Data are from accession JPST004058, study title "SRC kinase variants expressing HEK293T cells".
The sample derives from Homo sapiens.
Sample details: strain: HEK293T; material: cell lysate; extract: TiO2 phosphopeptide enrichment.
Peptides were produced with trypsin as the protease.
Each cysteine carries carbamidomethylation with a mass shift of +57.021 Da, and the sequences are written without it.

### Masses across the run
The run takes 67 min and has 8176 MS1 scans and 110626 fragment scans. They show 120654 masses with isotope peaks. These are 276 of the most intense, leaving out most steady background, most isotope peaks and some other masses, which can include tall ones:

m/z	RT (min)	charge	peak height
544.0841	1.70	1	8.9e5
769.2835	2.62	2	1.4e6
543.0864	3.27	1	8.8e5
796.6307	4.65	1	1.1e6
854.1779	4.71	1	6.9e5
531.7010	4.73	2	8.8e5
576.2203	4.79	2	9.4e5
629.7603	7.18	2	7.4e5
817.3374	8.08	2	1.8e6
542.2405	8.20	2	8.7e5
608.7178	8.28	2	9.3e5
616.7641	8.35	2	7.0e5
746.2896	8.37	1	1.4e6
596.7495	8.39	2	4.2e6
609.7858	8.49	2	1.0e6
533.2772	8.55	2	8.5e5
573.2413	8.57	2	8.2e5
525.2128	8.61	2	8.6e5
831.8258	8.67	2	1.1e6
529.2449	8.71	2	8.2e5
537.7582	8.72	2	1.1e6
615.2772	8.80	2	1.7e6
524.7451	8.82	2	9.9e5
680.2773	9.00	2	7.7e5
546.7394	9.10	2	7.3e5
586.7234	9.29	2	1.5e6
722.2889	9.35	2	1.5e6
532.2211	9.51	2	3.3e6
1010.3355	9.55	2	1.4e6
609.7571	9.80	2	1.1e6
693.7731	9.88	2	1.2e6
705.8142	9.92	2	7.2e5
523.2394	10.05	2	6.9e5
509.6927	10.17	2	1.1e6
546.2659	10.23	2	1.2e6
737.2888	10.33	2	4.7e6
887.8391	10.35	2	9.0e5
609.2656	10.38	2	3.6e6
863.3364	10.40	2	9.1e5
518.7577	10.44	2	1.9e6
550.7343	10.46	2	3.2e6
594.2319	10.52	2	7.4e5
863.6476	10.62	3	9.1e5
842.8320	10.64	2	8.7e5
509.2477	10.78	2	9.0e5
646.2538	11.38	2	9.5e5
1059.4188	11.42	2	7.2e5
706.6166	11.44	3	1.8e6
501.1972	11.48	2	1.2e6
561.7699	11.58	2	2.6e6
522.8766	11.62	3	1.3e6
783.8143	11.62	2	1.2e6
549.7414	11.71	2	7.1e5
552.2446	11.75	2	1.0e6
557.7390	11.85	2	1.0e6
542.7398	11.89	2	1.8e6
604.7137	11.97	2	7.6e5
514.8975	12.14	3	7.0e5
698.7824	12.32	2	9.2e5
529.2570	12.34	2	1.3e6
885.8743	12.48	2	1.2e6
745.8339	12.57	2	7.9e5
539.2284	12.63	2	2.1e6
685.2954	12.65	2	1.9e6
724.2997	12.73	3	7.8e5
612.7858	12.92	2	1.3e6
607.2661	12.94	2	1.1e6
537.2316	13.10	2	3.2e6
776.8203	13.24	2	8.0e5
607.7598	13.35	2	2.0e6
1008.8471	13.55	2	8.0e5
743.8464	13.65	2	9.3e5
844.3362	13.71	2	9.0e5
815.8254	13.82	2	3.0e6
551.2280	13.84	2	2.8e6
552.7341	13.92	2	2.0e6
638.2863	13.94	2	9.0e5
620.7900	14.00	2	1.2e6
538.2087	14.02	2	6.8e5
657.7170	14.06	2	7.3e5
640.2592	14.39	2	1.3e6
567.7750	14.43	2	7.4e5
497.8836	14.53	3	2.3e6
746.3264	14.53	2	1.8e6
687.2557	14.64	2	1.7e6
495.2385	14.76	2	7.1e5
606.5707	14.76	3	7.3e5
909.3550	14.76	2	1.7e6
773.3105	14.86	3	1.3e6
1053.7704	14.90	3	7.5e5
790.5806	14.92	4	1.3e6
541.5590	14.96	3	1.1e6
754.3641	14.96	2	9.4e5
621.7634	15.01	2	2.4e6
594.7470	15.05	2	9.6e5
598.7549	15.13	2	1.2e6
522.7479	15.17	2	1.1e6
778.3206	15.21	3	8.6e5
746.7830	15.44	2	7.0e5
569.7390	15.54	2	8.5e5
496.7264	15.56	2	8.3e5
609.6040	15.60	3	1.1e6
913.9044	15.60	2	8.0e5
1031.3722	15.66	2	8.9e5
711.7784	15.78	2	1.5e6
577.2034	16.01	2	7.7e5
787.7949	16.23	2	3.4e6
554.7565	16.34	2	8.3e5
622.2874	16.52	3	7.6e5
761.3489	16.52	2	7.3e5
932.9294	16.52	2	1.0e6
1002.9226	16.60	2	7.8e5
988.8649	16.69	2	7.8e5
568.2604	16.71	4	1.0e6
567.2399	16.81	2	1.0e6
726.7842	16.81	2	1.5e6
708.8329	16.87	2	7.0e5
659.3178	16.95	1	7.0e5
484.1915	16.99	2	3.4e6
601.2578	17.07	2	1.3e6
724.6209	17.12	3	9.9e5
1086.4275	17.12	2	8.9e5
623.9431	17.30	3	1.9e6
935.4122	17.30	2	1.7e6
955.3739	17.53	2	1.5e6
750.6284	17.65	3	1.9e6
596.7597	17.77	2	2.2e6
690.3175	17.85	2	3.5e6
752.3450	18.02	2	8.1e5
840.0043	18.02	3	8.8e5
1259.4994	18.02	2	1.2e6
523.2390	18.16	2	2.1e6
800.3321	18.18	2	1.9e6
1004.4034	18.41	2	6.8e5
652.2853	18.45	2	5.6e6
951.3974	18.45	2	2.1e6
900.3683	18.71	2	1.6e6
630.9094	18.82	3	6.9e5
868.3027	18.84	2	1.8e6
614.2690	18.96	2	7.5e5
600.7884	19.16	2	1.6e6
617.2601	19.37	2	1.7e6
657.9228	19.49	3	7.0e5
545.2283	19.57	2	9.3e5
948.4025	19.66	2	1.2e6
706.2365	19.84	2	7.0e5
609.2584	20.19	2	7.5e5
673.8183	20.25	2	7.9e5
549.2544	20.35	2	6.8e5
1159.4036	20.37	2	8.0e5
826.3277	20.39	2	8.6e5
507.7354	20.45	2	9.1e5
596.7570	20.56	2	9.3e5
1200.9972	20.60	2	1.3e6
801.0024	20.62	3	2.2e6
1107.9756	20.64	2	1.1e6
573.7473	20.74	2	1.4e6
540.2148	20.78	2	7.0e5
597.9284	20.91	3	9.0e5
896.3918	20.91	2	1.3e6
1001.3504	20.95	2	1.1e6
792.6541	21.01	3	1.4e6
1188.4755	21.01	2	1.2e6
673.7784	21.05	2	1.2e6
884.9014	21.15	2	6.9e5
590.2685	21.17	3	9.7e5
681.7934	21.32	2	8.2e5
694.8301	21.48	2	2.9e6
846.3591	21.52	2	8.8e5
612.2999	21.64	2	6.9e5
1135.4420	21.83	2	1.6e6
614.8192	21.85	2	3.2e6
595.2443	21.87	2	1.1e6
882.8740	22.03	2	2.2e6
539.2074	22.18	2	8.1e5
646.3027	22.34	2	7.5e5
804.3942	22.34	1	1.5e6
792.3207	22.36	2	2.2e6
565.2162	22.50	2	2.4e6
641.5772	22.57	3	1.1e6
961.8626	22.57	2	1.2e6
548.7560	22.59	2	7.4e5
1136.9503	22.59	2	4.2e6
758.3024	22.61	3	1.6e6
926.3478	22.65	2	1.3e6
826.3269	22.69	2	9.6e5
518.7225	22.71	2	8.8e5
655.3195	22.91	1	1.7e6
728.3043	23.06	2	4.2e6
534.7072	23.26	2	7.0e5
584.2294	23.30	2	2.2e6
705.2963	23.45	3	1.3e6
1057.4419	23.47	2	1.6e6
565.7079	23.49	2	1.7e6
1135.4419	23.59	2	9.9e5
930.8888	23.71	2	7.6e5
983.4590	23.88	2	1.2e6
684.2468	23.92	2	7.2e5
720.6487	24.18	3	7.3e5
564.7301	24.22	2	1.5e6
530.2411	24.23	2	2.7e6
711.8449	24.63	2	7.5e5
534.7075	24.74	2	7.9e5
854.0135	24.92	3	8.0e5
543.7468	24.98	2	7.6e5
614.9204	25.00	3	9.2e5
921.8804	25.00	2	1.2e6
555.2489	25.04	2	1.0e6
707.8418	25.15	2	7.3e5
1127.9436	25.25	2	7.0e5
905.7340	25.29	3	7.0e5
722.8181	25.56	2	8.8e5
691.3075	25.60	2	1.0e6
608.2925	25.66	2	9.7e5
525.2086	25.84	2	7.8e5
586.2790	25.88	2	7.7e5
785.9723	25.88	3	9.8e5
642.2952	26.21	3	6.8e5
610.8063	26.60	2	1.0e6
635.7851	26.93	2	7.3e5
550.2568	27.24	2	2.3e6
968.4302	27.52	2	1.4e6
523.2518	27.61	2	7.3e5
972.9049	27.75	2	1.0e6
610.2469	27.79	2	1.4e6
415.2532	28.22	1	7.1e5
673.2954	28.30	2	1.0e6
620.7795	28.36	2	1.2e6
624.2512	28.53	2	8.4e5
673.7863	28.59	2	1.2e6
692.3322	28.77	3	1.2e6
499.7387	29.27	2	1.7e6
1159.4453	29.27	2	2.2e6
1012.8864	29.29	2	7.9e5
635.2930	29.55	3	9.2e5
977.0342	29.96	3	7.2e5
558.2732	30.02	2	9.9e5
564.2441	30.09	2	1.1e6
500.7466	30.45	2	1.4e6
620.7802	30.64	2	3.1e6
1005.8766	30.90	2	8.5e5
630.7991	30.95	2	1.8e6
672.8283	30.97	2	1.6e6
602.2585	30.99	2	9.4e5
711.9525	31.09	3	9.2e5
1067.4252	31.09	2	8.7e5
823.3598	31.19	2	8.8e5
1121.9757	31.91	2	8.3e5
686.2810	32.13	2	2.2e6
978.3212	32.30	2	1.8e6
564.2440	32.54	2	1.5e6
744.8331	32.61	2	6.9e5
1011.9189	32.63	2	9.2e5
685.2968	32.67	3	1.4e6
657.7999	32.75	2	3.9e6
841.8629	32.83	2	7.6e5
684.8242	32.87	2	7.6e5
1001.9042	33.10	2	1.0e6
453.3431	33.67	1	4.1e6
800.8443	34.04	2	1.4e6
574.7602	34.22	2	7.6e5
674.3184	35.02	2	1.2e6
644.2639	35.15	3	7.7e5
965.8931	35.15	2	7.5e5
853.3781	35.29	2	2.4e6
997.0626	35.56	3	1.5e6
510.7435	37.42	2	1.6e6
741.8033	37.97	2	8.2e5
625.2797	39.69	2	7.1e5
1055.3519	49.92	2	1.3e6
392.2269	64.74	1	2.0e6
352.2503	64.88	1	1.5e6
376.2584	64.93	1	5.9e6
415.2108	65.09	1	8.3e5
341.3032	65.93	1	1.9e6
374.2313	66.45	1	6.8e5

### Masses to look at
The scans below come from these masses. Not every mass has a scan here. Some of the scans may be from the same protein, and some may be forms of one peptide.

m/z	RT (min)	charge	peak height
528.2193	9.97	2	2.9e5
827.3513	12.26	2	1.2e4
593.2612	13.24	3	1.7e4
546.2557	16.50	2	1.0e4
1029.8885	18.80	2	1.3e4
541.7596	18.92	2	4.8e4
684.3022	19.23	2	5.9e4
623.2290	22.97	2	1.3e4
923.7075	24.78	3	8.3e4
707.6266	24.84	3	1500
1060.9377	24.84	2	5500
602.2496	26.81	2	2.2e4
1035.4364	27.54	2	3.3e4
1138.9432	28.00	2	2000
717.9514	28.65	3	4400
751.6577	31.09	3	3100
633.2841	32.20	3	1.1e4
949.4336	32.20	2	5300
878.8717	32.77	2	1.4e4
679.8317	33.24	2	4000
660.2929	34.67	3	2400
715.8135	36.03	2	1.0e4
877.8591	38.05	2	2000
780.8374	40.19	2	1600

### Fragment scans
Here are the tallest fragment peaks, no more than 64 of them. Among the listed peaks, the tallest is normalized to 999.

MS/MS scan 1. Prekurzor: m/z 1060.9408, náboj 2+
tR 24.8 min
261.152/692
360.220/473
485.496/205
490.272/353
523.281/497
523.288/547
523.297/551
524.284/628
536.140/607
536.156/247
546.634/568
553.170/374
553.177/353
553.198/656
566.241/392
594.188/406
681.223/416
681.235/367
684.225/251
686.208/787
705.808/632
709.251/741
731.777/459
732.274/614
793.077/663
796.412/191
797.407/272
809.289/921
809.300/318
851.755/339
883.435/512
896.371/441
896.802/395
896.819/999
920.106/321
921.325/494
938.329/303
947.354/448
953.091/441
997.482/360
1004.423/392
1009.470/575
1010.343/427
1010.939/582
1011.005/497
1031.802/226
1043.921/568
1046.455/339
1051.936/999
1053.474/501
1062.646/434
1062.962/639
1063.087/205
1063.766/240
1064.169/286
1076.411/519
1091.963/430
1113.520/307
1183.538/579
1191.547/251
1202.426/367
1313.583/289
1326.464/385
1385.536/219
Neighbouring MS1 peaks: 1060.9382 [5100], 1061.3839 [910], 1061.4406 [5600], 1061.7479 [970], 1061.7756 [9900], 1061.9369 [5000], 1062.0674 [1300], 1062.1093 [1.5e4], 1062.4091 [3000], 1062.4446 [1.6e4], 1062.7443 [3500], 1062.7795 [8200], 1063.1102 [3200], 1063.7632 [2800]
Peaks accounted for:
261.152 y2 +NK
360.220 y3 +V
523.288 y4 +Y
796.412 y6 +CI
883.435 y7 +S
997.482 y8 +N
1183.538 y10 +AD
553.170 b4
681.235 b5 +Q
809.289 b6 +Q
938.329 b7 +E
536.140 b4-NH3
1051.936 prec-H2O++
Candidates:
  NCDYQQEADNSCIYVNK: confident, 99%
Protein: DNA-directed RNA polymerase II subunit RPB9 (POLR2I, P36954)

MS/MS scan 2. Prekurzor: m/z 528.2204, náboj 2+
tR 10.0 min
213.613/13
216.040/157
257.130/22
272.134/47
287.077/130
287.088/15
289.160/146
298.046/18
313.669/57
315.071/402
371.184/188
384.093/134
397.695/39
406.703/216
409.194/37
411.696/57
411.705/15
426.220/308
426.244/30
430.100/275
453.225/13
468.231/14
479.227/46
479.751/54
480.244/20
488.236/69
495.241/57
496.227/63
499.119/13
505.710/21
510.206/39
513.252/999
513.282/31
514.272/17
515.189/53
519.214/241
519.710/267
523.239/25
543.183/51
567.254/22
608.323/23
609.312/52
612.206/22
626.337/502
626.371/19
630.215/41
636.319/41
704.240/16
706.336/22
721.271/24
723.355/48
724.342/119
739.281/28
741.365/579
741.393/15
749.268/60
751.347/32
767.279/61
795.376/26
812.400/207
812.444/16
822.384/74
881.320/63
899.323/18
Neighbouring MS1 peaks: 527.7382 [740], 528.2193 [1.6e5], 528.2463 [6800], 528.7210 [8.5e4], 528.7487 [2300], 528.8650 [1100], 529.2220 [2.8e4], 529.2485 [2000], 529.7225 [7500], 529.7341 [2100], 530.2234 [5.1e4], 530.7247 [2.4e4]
Peaks accounted for:
289.160 y2 +NR
426.220 y3 +H
513.252 y4 +S
257.130 y4++
626.337 y5 +L
313.669 y5++
741.365 y6 +D
371.184 y6++
812.400 y7 +A
406.703 y7++
315.071 b2 +Y[Phospho]A
430.100 b3 +D
543.183 b4 +L
630.215 b5 +S
767.279 b6 +H
881.320 b7 +N
272.134 y2-NH3
409.194 y3-NH3
495.241 y4-H2O
496.227 y4-NH3
608.323 y5-H2O
609.312 y5-NH3
723.355 y6-H2O
724.342 y6-NH3
795.376 y7-NH3
397.695 y7-H2O++
612.206 b5-H2O
749.268 b6-H2O
216.040 a1
287.077 a2
515.189 a4
739.281 a6
479.227 prec-H3PO4++
519.214 prec-H2O++
519.710 prec-NH3++
Candidates:
  Y[Phospho]ADLSHNR: confident, 99%
Protein: Arginine--tRNA ligase, cytoplasmic (RARS1, P54136)

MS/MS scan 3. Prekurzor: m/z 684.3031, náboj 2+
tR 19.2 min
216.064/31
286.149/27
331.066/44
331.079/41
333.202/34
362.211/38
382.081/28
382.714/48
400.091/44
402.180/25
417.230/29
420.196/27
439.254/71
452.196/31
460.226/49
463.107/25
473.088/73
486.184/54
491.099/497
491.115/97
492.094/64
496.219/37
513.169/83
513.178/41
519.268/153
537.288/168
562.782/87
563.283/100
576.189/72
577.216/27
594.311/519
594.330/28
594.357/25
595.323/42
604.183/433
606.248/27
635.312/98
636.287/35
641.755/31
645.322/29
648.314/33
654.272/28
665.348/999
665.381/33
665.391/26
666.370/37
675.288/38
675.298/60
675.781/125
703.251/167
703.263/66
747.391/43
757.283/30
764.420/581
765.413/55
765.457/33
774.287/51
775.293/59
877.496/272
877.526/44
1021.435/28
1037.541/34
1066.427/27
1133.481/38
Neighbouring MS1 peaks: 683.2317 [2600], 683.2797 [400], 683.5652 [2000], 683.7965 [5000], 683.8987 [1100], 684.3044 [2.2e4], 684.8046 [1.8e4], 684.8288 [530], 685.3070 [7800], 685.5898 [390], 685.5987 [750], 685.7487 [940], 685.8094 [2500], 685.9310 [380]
Peaks accounted for:
537.288 y4
594.311 y5 +G
665.348 y6 +A
764.420 y7 +V
382.714 y7++
877.496 y8 +L
439.254 y8++
1037.541 y9 +C
519.268 y9++
562.782 y10++ +S
331.066 b2 +Y[Phospho]S
491.099 b3 +C
604.183 b4 +L
703.251 b5 +V
774.287 b6 +A
286.149 y2-NH3
648.314 y6-NH3
747.391 y7-NH3
473.088 b3-H2O
463.107 a3
576.189 a4
635.312 prec-H3PO4++
675.298 prec-H2O++
675.781 prec-NH3++
420.196 internal GPHQ
563.283 y10++ isotope
Candidates:
  Y[Phospho]SCLVAGPHQR: confident, 99%
Protein: DNA-directed RNA polymerase I subunit RPA43 (POLR1F, Q3B726)

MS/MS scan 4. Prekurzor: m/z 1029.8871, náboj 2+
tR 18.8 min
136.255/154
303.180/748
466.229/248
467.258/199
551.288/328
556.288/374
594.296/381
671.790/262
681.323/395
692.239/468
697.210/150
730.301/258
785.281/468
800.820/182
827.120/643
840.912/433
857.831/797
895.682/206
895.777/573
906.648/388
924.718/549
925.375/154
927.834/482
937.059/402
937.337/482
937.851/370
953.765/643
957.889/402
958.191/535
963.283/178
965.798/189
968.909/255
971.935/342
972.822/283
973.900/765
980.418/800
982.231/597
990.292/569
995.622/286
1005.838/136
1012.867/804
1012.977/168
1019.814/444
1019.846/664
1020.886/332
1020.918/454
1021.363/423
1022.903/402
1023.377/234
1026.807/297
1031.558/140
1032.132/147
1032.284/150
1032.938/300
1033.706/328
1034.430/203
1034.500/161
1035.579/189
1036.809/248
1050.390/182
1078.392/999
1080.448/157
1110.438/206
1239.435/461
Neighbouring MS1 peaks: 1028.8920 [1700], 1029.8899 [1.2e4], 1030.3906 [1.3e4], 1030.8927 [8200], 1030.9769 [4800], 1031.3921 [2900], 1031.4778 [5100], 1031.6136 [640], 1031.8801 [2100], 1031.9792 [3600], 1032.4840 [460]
Peaks accounted for:
303.180 y2 +QR
594.296 y4 +QY
681.323 y5 +S
1110.438 y8 +EGY[Phospho]
692.239 b6
1078.392 b9 +QEE
927.834 y15-H2O++
1050.390 a9
1020.886 prec-H2O++
1021.363 prec-NH3++
Candidates:
  WCNSGSQEEGY[Phospho]SQYQR: doubtful, 35%
  WCNSGSQEEGYS[Phospho]QYQR: doubtful, 25%
  WCNSGS[Phospho]QEEGYSQYQR: doubtful, 15%
  WCNS[Phospho]GSQEEGYSQYQR: doubtful, 10%
Too few site-determining ions to place the modification firmly.
Protein: THO complex subunit 7 (THOC7, Q6I9Y2)

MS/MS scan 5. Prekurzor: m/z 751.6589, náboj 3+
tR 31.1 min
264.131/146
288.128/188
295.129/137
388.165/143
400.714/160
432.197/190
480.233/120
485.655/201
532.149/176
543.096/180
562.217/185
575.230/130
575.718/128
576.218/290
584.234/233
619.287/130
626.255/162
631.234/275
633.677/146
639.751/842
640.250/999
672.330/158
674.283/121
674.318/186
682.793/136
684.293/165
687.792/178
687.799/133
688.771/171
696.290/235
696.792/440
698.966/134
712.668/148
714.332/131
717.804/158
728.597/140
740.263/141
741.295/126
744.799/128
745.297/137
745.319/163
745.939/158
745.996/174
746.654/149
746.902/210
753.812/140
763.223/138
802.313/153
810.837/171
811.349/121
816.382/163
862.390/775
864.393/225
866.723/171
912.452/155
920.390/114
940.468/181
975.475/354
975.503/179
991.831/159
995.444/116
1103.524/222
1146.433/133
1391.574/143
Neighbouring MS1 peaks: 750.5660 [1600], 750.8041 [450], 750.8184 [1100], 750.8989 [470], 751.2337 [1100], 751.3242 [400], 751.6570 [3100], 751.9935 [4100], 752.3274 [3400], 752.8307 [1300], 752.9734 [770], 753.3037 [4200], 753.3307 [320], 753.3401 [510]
Peaks accounted for:
862.390 y7
975.475 y8 +L
1103.524 y9 +Q
575.718 b10++
639.751 b11++ +Q
1391.574 b12 +L
696.290 b12++
674.318 y11-NH3++
619.287 b6-H3PO4
631.234 b11-NH3++
744.799 b13-NH3++
802.313 b14-NH3++
640.250 b11++ isotope
745.297 b13-NH3++ isotope
Candidates:
  ANNLHS[Phospho]GDNFQLNDSEIER: fairly confident, 90%
Protein: Oxysterol-binding protein-related protein 8 (OSBPL8, Q9BZF1)

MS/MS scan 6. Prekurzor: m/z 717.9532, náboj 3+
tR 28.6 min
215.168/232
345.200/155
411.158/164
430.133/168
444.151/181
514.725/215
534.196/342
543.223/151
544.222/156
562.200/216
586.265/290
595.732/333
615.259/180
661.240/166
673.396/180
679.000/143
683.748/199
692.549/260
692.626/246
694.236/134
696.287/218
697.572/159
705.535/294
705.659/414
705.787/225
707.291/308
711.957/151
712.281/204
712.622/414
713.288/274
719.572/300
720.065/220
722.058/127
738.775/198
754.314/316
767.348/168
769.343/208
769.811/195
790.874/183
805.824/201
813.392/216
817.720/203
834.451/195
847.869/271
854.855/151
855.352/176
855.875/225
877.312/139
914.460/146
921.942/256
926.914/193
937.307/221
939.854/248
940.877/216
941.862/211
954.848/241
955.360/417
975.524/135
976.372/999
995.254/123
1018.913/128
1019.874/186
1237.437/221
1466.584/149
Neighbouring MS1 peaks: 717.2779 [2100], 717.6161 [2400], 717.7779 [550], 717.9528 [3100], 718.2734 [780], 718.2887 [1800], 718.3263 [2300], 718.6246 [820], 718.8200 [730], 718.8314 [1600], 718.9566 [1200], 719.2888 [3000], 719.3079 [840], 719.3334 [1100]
Peaks accounted for:
813.392 y7
769.811 y12++
854.855 y14++ +VA
976.372 y15++ +Y[Phospho]
444.151 b3 +SLY[Phospho]
543.223 b4 +V
562.200 b8++
954.848 b15++
1018.913 b16++ +K
696.287 y11-H2O++
661.240 b10-H2O++
711.957 prec-H2O+++
712.281 prec-NH3+++
855.352 y14++ isotope
Candidates:
  SLY[Phospho]VAEY[Phospho]HSEPVEDEKP: fairly confident, 90%
Protein: Probable ATP-dependent RNA helicase DDX6 (DDX6, P26196)

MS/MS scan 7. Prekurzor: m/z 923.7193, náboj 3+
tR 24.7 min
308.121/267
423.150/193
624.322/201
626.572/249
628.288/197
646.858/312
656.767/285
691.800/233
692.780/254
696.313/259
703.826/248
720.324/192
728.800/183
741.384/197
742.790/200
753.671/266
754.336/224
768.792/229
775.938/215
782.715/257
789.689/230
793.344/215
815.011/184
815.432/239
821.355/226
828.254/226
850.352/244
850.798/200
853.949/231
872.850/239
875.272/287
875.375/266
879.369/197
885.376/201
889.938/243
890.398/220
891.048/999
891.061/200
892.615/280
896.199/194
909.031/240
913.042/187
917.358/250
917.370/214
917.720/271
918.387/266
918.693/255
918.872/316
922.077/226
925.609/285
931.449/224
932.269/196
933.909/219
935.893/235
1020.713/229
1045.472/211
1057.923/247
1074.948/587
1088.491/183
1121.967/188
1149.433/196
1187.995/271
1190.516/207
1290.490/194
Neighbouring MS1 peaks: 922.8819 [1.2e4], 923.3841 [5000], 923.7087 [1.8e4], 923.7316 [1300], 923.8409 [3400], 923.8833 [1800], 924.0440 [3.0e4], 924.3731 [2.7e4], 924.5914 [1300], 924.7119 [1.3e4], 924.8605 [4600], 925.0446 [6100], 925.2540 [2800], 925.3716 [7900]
Peaks accounted for:
1074.948 y19++
1187.995 y21++ +PE
850.352 y23+++ +SS
308.121 b3 +GYS
917.358 y7-NH3
891.061 prec-H3PO4+++
917.720 prec-H2O+++
Candidates:
  GYSSPEPDIQDSSGSEAQS[Phospho]VKPS[Phospho]TR: doubtful, 10%
  GYSSPEPDIQDSSGS[Phospho]EAQS[Phospho]VKPSTR: doubtful, 10%
  GYSSPEPDIQDSS[Phospho]GSEAQS[Phospho]VKPSTR: doubtful, 5%
  GYSSPEPDIQDS[Phospho]SGSEAQS[Phospho]VKPSTR: doubtful, 5%
Too few site-determining ions to place the modification firmly.
Protein: Oxysterol-binding protein-related protein 8 (OSBPL8, Q9BZF1), if the peptide is right

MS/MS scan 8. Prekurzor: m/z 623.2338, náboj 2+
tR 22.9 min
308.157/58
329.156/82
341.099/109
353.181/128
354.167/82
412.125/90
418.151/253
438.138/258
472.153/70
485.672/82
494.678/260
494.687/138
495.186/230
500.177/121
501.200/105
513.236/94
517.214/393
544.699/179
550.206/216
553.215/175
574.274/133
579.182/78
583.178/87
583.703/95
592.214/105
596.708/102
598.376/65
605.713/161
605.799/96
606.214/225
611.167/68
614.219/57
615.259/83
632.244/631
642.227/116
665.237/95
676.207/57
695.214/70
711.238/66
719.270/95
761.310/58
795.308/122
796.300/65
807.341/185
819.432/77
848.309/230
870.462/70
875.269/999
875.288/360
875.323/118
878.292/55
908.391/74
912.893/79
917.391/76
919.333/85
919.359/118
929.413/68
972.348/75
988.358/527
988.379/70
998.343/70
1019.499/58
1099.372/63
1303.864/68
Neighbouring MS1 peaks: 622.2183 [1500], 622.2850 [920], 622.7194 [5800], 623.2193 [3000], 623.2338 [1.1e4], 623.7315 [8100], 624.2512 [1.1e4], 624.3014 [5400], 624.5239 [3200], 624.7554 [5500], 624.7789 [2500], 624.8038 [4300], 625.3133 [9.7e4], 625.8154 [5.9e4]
Peaks accounted for:
418.151 y2 +Y[Phospho]R
517.214 y3 +V
632.244 y4 +D
875.269 y5 +Y[Phospho]
438.138 y5++
988.358 y6 +I
494.678 y6++
614.219 b4
485.672 y6-H2O++
1099.372 y7-NH3
353.181 b3-H2O
354.167 b3-NH3
711.238 b5-H2O
Candidates:
  EQIY[Phospho]DVY[Phospho]R: confident, 99%
Protein: Eukaryotic initiation factor 4A-III (EIF4A3, P38919)

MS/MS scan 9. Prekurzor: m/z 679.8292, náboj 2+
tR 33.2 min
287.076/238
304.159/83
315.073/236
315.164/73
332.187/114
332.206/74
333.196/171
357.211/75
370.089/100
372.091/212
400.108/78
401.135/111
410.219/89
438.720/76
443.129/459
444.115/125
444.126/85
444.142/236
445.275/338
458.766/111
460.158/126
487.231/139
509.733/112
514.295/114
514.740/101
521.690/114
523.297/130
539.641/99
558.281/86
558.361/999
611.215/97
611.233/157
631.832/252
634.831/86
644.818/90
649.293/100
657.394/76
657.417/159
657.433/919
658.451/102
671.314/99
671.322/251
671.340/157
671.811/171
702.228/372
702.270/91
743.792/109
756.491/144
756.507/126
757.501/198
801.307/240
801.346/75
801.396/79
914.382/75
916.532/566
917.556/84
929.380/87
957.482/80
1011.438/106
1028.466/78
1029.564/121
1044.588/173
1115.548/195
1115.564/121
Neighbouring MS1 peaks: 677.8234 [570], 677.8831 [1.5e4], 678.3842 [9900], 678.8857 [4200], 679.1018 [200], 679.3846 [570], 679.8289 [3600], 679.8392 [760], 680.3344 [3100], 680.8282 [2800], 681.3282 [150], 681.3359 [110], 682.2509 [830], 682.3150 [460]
Peaks accounted for:
332.187 y3 +QGK
445.275 y4 +L
558.361 y5 +L
657.433 y6 +V
756.491 y7 +V
916.532 y8 +C
458.766 y8++
1044.588 y9 +Q
315.073 b2 +AY[Phospho]
443.129 b3 +Q
702.228 b5 +CV
801.307 b6 +V
914.382 b7 +L
315.164 y3-NH3
287.076 a2
671.314 prec-NH3++
372.091 internal Y[Phospho]Q
487.231 internal QCVV
Candidates:
  AY[Phospho]QCVVLLQGK: confident, 99%
Protein: Arginine--tRNA ligase, cytoplasmic (RARS1, P54136)

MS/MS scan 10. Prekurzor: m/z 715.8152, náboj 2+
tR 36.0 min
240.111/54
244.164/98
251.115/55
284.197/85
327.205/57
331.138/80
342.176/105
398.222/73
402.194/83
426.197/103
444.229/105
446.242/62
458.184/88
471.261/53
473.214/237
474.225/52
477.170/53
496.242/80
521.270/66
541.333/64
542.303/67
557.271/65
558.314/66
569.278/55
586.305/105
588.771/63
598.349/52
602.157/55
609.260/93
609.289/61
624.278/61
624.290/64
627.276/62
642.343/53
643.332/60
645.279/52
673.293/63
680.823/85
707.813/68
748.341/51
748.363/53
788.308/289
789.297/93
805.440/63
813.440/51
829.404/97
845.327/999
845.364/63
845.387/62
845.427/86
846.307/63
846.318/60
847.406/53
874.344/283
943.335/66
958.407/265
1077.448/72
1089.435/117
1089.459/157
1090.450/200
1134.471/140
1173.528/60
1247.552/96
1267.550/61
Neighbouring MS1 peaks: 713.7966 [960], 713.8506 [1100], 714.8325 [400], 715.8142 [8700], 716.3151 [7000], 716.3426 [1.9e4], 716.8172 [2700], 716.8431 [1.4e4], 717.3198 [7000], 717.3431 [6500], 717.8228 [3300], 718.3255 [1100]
Peaks accounted for:
244.164 y2 +PK
788.308 y5 +WY[Phospho]D
845.327 y6 +G
958.407 y7 +I
1089.459 y8 +M
609.260 y9++ +Q
342.176 b4
473.214 b5 +M
586.305 b6 +I
643.332 b7 +G
829.404 b8 +W
569.278 b6-NH3
558.314 a6
444.229 internal AQMI
Candidates:
  AAAQMIGWY[Phospho]DPK: confident, 99%
Protein: Arginine--tRNA ligase, cytoplasmic (RARS1, P54136)

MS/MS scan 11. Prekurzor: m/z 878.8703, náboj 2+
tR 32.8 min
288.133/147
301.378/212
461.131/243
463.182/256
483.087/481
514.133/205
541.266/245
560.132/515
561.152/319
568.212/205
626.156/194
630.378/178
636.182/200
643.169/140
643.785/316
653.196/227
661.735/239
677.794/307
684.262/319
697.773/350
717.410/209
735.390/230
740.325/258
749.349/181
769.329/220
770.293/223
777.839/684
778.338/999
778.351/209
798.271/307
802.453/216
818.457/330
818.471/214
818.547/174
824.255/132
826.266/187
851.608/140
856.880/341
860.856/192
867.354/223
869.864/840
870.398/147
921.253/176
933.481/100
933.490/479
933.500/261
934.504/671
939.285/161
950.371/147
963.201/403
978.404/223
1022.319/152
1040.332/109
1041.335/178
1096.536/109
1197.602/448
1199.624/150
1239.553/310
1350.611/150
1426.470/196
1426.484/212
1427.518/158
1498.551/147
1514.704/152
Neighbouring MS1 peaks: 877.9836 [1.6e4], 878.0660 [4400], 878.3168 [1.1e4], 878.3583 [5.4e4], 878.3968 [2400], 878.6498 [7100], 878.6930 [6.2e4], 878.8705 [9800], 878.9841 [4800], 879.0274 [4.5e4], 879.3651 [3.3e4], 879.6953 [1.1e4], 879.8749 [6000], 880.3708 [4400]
Peaks accounted for:
630.378 y6
717.410 y7 +S
818.457 y8 +T
933.490 y9 +D
1096.536 y10 +Y
1197.602 y11 +T
777.839 y14++ +GGY[Phospho]
560.132 b5
824.255 b7 +TY
939.285 b8 +D
1040.332 b9 +T
1426.484 b13
740.325 y13-H2O++
769.329 y14-NH3++
643.169 b6-H2O
921.253 b8-H2O
1022.319 b9-H2O
869.864 prec-H2O++
778.338 y14++ isotope
Candidates:
  SDGGY[Phospho]TYDTSDLAAIK: confident, 99%
Protein: Arginine--tRNA ligase, cytoplasmic (RARS1, P54136)

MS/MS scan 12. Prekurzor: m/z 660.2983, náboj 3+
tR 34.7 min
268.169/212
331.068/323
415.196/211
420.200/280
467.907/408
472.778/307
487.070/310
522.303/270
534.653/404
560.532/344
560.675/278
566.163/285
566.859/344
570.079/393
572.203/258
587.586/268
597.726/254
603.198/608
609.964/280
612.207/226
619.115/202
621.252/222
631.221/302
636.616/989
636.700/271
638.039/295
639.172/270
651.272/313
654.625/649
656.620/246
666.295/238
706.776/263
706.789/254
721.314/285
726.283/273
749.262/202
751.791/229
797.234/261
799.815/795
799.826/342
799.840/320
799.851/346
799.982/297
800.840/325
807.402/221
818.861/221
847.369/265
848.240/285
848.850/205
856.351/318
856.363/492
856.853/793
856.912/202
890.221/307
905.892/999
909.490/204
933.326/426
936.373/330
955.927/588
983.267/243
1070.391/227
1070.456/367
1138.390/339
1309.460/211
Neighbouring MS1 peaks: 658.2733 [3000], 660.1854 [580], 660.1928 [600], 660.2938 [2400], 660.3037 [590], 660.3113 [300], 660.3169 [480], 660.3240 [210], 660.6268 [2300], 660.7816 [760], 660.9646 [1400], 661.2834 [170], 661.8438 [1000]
Peaks accounted for:
933.326 y7
1070.391 y8 +H
706.776 y11++ +DNI
799.815 y12++ +W
856.363 y13++ +I
905.892 y14++ +V
636.616 y15+++ +P
268.169 b3 +APV
909.490 b8
847.369 y13-H2O++
654.625 prec-NH3+++
415.196 internal IWD
Candidates:
  APVIWDNIHANDY[Phospho]DQK: fairly confident, 90%
Protein: Protein O-GlcNAcase (OGA, O60502)

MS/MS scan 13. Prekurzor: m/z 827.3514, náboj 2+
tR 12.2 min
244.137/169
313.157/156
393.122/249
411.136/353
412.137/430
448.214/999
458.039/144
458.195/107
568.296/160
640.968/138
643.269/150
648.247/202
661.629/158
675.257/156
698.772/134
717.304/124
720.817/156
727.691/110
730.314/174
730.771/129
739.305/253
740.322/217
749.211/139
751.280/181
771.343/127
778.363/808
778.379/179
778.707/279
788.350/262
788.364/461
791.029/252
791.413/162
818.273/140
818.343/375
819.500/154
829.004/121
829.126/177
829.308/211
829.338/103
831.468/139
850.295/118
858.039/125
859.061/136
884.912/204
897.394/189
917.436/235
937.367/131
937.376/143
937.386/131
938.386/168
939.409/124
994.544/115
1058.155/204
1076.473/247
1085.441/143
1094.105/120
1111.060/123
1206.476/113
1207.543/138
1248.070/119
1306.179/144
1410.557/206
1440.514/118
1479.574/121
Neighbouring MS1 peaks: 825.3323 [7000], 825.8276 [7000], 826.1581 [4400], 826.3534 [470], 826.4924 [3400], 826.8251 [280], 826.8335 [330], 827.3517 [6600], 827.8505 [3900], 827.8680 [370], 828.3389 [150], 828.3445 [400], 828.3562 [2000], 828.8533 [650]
Peaks accounted for:
448.214 y4
788.350 y8
1410.557 y14
244.137 b2 +SR
411.136 b3 +S[Phospho]
937.376 b9
1206.476 b12 +PGD
1479.574 b15 +SGE
648.247 b6-H2O
778.363 prec-H3PO4++
818.343 prec-H2O++
938.386 b9 isotope
Candidates:
  SRS[Phospho]PASAEAPGDSGER: fairly confident, 85%
Protein: Zinc finger protein 511 (ZNF511, Q8NB15)

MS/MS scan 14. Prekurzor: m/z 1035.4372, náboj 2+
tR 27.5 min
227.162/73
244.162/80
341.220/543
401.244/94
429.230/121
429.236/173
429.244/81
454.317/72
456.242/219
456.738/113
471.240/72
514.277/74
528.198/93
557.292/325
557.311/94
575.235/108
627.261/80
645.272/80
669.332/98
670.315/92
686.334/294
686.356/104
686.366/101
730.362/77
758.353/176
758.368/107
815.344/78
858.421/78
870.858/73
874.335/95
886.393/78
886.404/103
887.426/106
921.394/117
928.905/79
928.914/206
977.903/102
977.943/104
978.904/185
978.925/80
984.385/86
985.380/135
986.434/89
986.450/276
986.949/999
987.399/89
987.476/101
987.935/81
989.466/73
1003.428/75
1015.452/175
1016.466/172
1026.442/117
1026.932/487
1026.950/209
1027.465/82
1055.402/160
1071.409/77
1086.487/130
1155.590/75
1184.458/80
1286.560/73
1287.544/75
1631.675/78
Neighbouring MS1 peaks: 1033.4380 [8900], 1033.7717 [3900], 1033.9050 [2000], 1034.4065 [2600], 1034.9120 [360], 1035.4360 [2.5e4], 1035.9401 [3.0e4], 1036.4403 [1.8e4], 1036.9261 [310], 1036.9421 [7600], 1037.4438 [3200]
Peaks accounted for:
244.162 y2 +KP
341.220 y3 +P
456.242 y4 +D
557.292 y5 +T
686.334 y6 +E
984.385 y8 +S[Phospho]M
1055.402 y9 +A
1184.458 y10 +E
870.858 y15++
978.904 y17++ +SE
429.236 b4
758.353 b7 +EEA
886.404 b8 +Q
1015.452 b9 +E
1086.487 b10 +A
977.903 b17++
886.393 y8-H3PO4
1286.560 b12-H3PO4
1631.675 b15-H3PO4
928.914 b17-H3PO4++
730.362 a7
858.421 a8
986.450 prec-H3PO4++
1026.442 prec-H2O++
1026.932 prec-NH3++
1026.950 prec-H2O++ isotope
Candidates:
  LSEVEEAQEAS[Phospho]METDPKP: confident, 99%
Protein: THO complex subunit 7 (THOC7, Q6I9Y2)

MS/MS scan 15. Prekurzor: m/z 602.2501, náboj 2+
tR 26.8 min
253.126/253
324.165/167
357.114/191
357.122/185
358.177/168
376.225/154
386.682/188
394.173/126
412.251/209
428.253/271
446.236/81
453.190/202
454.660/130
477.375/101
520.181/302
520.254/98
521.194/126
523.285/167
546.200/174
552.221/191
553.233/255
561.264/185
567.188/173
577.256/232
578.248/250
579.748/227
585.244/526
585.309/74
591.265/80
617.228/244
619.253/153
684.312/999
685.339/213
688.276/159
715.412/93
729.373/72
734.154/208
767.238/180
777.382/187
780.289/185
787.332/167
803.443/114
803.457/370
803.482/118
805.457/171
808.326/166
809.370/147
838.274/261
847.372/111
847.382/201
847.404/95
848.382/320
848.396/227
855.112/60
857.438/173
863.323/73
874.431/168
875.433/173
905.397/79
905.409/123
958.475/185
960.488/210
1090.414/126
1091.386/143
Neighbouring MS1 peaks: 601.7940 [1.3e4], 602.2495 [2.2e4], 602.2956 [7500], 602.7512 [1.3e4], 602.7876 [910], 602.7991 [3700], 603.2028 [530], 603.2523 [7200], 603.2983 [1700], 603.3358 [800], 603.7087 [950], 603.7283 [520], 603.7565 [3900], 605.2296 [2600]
Peaks accounted for:
253.126 y2 +PH
324.165 y3 +A
585.244 y5 +CT
684.312 y6 +V
847.372 y7 +Y
1090.414 y8 +Y[Phospho]
357.122 b2 +LY[Phospho]
520.181 b3 +Y
619.253 b4 +V
Candidates:
  LY[Phospho]YVCTAPH: confident, 99%
Protein: DNA-directed RNA polymerase II subunit RPB9 (POLR2I, P36954)

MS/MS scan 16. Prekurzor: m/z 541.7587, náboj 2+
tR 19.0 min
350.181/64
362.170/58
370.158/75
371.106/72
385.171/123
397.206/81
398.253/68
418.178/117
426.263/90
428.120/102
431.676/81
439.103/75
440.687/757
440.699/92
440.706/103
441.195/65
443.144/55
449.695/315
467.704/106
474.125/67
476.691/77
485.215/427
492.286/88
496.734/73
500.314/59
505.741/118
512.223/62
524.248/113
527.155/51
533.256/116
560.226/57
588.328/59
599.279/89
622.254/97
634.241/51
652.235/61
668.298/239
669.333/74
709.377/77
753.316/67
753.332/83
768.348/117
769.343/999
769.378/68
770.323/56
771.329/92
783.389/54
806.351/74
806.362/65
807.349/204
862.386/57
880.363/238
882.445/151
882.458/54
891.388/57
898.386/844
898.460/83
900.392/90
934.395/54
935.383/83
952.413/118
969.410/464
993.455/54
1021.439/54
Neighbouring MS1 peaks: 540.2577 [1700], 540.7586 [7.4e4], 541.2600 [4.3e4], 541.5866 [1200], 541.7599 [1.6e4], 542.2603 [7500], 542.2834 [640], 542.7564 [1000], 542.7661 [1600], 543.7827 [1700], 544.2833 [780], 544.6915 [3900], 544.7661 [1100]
Peaks accounted for:
668.298 y4
769.343 y5 +T
385.171 y5++
898.386 y6 +E
449.695 y6++
969.410 y7 +A
485.215 y7++
771.329 b6
880.363 y6-H2O
440.687 y6-H2O++
476.691 y7-NH3++
397.206 b4-H2O
753.316 b6-H2O
474.125 internal ETY[Phospho]
Candidates:
  LAETY[Phospho]LHR: fairly confident, 95%
Protein: Probable ATP-dependent RNA helicase DDX6 (DDX6, P26196)

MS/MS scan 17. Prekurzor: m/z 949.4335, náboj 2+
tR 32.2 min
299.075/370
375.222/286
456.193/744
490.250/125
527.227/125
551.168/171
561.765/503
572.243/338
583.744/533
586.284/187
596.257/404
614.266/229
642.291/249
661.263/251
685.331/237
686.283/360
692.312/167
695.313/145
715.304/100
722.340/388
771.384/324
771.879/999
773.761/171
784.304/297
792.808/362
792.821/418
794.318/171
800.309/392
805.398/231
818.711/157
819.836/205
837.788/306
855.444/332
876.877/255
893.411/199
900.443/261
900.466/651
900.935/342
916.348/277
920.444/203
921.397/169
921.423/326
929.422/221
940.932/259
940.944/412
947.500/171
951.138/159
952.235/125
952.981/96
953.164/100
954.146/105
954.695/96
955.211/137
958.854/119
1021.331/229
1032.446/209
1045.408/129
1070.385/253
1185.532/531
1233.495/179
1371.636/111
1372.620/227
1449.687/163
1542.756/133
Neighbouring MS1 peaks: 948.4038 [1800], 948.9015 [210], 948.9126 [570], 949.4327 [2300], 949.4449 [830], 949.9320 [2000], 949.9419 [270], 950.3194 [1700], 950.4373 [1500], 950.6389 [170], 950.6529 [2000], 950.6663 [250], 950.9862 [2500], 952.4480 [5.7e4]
Peaks accounted for:
375.222 y3 +DIK
490.250 y4 +D
692.312 y6 +SD
805.398 y7 +L
1185.532 y10 +HQD
1371.636 y12 +SV
771.384 y14++ +VA
456.193 b3 +IY[Phospho]V
527.227 b4 +A
614.266 b5 +S
819.836 b14++
596.257 b5-H2O
695.313 b6-H2O
900.443 prec-H3PO4++
940.932 prec-NH3++
Candidates:
  IY[Phospho]VASVHQDLSDDDIK: confident, 99%
Protein: Poly(U)-binding-splicing factor PUF60 (PUF60, Q9UHX1)

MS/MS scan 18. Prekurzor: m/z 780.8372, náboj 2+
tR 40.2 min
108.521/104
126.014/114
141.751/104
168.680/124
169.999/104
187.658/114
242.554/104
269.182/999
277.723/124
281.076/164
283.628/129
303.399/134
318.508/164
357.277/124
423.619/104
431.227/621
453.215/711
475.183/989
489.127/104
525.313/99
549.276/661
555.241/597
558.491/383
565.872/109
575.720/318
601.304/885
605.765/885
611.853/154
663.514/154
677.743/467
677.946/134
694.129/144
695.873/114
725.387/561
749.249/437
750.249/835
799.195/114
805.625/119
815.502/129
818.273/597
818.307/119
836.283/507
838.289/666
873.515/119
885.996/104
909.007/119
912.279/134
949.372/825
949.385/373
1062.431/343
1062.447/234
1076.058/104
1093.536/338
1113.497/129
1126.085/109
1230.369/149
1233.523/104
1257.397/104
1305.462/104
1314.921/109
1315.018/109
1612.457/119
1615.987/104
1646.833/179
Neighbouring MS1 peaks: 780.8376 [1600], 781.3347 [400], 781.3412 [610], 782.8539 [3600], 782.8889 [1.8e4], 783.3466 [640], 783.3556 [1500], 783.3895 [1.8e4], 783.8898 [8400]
Peaks accounted for:
749.249 y5
836.283 y6 +S
949.372 y7 +I
475.183 y7++
1062.447 y8 +L
725.387 b6
818.273 y6-H2O
Candidates:
  SYTFLISSDY[Phospho]ER: fairly confident, 90%
Protein: Breakpoint cluster region protein (BCR, P11274)

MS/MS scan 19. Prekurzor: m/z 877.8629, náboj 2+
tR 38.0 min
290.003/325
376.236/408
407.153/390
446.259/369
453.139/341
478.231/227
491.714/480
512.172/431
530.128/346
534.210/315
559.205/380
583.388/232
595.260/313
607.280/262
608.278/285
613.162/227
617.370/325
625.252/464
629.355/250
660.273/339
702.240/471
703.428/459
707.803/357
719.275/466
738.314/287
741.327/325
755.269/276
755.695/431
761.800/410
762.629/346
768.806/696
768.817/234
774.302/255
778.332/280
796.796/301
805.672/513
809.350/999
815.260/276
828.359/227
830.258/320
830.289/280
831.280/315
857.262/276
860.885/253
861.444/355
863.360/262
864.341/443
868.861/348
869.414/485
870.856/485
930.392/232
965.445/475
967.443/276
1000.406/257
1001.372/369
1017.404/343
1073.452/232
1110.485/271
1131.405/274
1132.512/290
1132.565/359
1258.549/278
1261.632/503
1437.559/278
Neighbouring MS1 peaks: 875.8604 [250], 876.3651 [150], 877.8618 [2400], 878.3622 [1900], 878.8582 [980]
Peaks accounted for:
478.231 y4
607.280 y5 +E
738.314 y6 +M
809.350 y7 +A
965.445 y9 +GV
719.275 y12++ +DNY[Phospho]
768.806 y13++ +V
1017.404 b9
868.861 prec-H2O++
530.128 internal DNY[Phospho]G
Candidates:
  AFVDNY[Phospho]GVAMEMAEK: confident, 99%
Protein: Breakpoint cluster region protein (BCR, P11274)

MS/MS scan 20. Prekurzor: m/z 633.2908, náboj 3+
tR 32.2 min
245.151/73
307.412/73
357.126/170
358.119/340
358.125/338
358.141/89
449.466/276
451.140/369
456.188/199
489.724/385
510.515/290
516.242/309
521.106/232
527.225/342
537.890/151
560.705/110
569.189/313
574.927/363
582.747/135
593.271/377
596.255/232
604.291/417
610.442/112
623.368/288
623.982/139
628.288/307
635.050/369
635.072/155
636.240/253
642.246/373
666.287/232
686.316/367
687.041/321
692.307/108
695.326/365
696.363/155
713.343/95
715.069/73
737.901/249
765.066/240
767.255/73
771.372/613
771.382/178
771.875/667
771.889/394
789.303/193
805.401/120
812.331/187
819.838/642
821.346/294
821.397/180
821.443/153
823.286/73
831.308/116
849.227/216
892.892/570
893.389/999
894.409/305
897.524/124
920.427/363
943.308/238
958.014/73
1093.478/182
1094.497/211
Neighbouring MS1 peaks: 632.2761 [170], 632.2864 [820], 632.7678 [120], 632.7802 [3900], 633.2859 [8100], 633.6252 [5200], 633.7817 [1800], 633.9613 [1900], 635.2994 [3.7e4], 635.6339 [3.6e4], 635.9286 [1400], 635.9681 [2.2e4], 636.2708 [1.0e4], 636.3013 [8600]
The same neutral mass as scan 17, in a different charge state and at about the same time. The peaks in common include that scan's b3, b4, b14++, y6, y7 and y14++.
Peaks accounted for:
692.307 y6
805.401 y7 +L
920.427 y8 +D
593.271 y10++ +HQ
686.316 y12++ +SV
771.372 y14++ +VA
892.892 y15++ +Y[Phospho]
357.126 b2 +IY[Phospho]
456.188 b3 +V
527.225 b4 +A
489.724 b8++
1093.478 b9 +D
819.838 b14++
596.255 b5-H2O
695.326 b6-H2O
771.875 y14++ isotope
893.389 y15++ isotope
Candidates:
  IY[Phospho]VASVHQDLSDDDIK: confident, 99%
Protein: Poly(U)-binding-splicing factor PUF60 (PUF60, Q9UHX1)

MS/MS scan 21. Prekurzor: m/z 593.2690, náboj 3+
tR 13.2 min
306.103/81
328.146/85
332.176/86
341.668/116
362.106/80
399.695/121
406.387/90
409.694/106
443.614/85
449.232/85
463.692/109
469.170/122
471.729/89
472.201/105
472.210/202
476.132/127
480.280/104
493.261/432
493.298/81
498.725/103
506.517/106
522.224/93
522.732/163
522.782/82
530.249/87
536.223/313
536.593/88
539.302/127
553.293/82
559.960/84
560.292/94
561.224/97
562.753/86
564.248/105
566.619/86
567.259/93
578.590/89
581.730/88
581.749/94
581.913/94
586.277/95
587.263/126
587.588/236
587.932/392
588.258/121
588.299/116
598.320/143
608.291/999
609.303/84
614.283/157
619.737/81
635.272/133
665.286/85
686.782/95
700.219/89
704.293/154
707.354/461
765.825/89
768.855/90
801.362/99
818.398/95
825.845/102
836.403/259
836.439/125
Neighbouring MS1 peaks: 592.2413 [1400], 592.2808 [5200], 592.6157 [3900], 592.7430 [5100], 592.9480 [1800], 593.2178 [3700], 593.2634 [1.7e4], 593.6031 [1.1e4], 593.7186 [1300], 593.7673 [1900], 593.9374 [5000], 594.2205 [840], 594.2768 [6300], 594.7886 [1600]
Peaks accounted for:
493.261 y5
608.291 y6 +D
707.354 y7 +V
836.403 y8 +E
598.320 b5
536.223 b8++ +TY[Phospho]E
686.782 b11++ +VDS
765.825 b13++ +GT
332.176 y3-NH3
818.398 y8-H2O
409.694 y8-H2O++
581.730 y10-H2O++
341.668 b6-NH3++
587.263 prec-H2O+++
587.588 prec-NH3+++
700.219 internal PETY[Phospho]E
Candidates:
  KKDPETY[Phospho]EVDSGTTK: fairly confident, 90%
  KKDPET[Phospho]YEVDSGTTK: doubtful, 10%
Too few site-determining ions to place the modification firmly.
Protein: DNA-directed RNA polymerase I subunit RPA43 (POLR1F, Q3B726)

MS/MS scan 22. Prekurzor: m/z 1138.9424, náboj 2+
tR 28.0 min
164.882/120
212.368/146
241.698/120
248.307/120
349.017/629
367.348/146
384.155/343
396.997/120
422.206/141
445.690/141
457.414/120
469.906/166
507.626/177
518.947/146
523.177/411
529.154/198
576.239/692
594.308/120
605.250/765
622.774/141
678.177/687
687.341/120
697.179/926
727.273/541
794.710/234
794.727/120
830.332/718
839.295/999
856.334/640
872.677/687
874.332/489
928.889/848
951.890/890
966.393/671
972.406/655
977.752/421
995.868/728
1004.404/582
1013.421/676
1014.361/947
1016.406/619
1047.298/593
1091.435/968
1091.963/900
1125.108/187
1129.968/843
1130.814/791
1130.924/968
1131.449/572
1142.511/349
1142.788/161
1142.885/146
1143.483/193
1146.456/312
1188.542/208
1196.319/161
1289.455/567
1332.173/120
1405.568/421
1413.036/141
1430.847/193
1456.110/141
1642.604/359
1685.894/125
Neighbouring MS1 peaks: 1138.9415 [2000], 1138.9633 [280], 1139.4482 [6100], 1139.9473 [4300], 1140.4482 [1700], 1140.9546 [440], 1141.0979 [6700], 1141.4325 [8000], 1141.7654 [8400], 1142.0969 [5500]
Peaks accounted for: nothing assigned
Candidates: no reliable match

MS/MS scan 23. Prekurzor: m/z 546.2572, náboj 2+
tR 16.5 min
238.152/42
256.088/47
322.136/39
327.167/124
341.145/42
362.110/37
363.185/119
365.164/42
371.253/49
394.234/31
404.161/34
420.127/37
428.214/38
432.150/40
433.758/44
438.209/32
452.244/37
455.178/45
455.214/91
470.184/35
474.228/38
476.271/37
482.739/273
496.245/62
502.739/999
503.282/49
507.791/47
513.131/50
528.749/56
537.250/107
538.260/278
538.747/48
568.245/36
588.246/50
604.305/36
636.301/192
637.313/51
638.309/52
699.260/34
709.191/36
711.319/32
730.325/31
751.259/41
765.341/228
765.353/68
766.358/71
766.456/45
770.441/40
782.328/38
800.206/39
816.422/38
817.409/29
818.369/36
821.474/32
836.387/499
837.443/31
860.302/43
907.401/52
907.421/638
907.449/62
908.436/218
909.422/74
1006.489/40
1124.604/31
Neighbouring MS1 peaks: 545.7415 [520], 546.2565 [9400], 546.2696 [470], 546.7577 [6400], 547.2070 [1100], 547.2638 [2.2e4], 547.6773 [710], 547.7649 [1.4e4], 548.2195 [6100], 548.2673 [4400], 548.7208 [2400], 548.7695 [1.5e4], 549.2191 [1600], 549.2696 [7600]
Peaks accounted for:
363.185 y3 +SEK
476.271 y4 +L
636.301 y5 +C
765.341 y6 +E
836.387 y7 +A
907.421 y8 +A
502.739 y9++ +P
327.167 b4
818.369 y7-H2O
711.319 b7-H2O
537.250 prec-H2O++
Candidates:
  SPAAECLSEK: confident, 99%
Protein: Heat shock protein 75 kDa, mitochondrial (TRAP1, Q12931)

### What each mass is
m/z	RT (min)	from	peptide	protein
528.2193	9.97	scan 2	Y[Phospho]ADLSHNR	RARS1
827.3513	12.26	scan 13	SRS[Phospho]PASAEAPGDSGER	ZNF511
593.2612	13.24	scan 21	KKDPETY[Phospho]EVDSGTTK (site uncertain)	POLR1F
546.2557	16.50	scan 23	SPAAECLSEK	TRAP1
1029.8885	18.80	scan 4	WCNSGSQEEGY[Phospho]SQYQR (site uncertain)	THOC7
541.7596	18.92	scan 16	LAETY[Phospho]LHR	DDX6
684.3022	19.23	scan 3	Y[Phospho]SCLVAGPHQR	POLR1F
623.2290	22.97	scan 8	EQIY[Phospho]DVY[Phospho]R	EIF4A3
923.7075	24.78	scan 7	GYSSPEPDIQDSSGSEAQS[Phospho]VKPS[Phospho]TR (only a guess)	OSBPL8, if the peptide is right
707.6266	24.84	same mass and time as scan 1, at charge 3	NCDYQQEADNSCIYVNK	POLR2I
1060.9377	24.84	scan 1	NCDYQQEADNSCIYVNK	POLR2I
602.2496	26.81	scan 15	LY[Phospho]YVCTAPH	POLR2I
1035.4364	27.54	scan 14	LSEVEEAQEAS[Phospho]METDPKP	THOC7
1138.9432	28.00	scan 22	not assigned	-
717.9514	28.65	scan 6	SLY[Phospho]VAEY[Phospho]HSEPVEDEKP	DDX6
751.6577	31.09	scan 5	ANNLHS[Phospho]GDNFQLNDSEIER	OSBPL8
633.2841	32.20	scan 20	IY[Phospho]VASVHQDLSDDDIK	PUF60
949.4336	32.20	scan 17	IY[Phospho]VASVHQDLSDDDIK	PUF60
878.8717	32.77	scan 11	SDGGY[Phospho]TYDTSDLAAIK	RARS1
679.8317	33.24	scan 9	AY[Phospho]QCVVLLQGK	RARS1
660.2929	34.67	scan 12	APVIWDNIHANDY[Phospho]DQK	OGA
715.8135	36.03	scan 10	AAAQMIGWY[Phospho]DPK	RARS1
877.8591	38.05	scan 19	AFVDNY[Phospho]GVAMEMAEK	BCR
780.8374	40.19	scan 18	SYTFLISSDY[Phospho]ER	BCR

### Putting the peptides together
- Scans 1 and 15: 2 peptides of DNA-directed RNA polymerase II subunit RPB9 (POLR2I, P36954). These scans cover residues 41-57 and 110-118 of its 125 residues.
- Scans 2, 9, 10 and 11: 4 peptides of Arginine--tRNA ligase, cytoplasmic (RARS1, P54136). These scans cover residues 290-300, 378-393, 421-432 and 505-512 of its 660 residues.
- Scans 3 and 21: 2 peptides of DNA-directed RNA polymerase I subunit RPA43 (POLR1F, Q3B726). These scans cover residues 45-55 and 232-246 of its 338 residues.
- Scans 4 and 14: 2 peptides of THO complex subunit 7 (THOC7, Q6I9Y2). These scans cover residues 37-52 and 187-204 of its 204 residues.
- Scans 6 and 16: 2 peptides of Probable ATP-dependent RNA helicase DDX6 (DDX6, P26196). These scans cover residues 414-421 and 467-483 of its 483 residues.
- Scans 18 and 19: 2 peptides of Breakpoint cluster region protein (BCR, P11274). These scans cover residues 593-607 and 843-854 of its 1271 residues.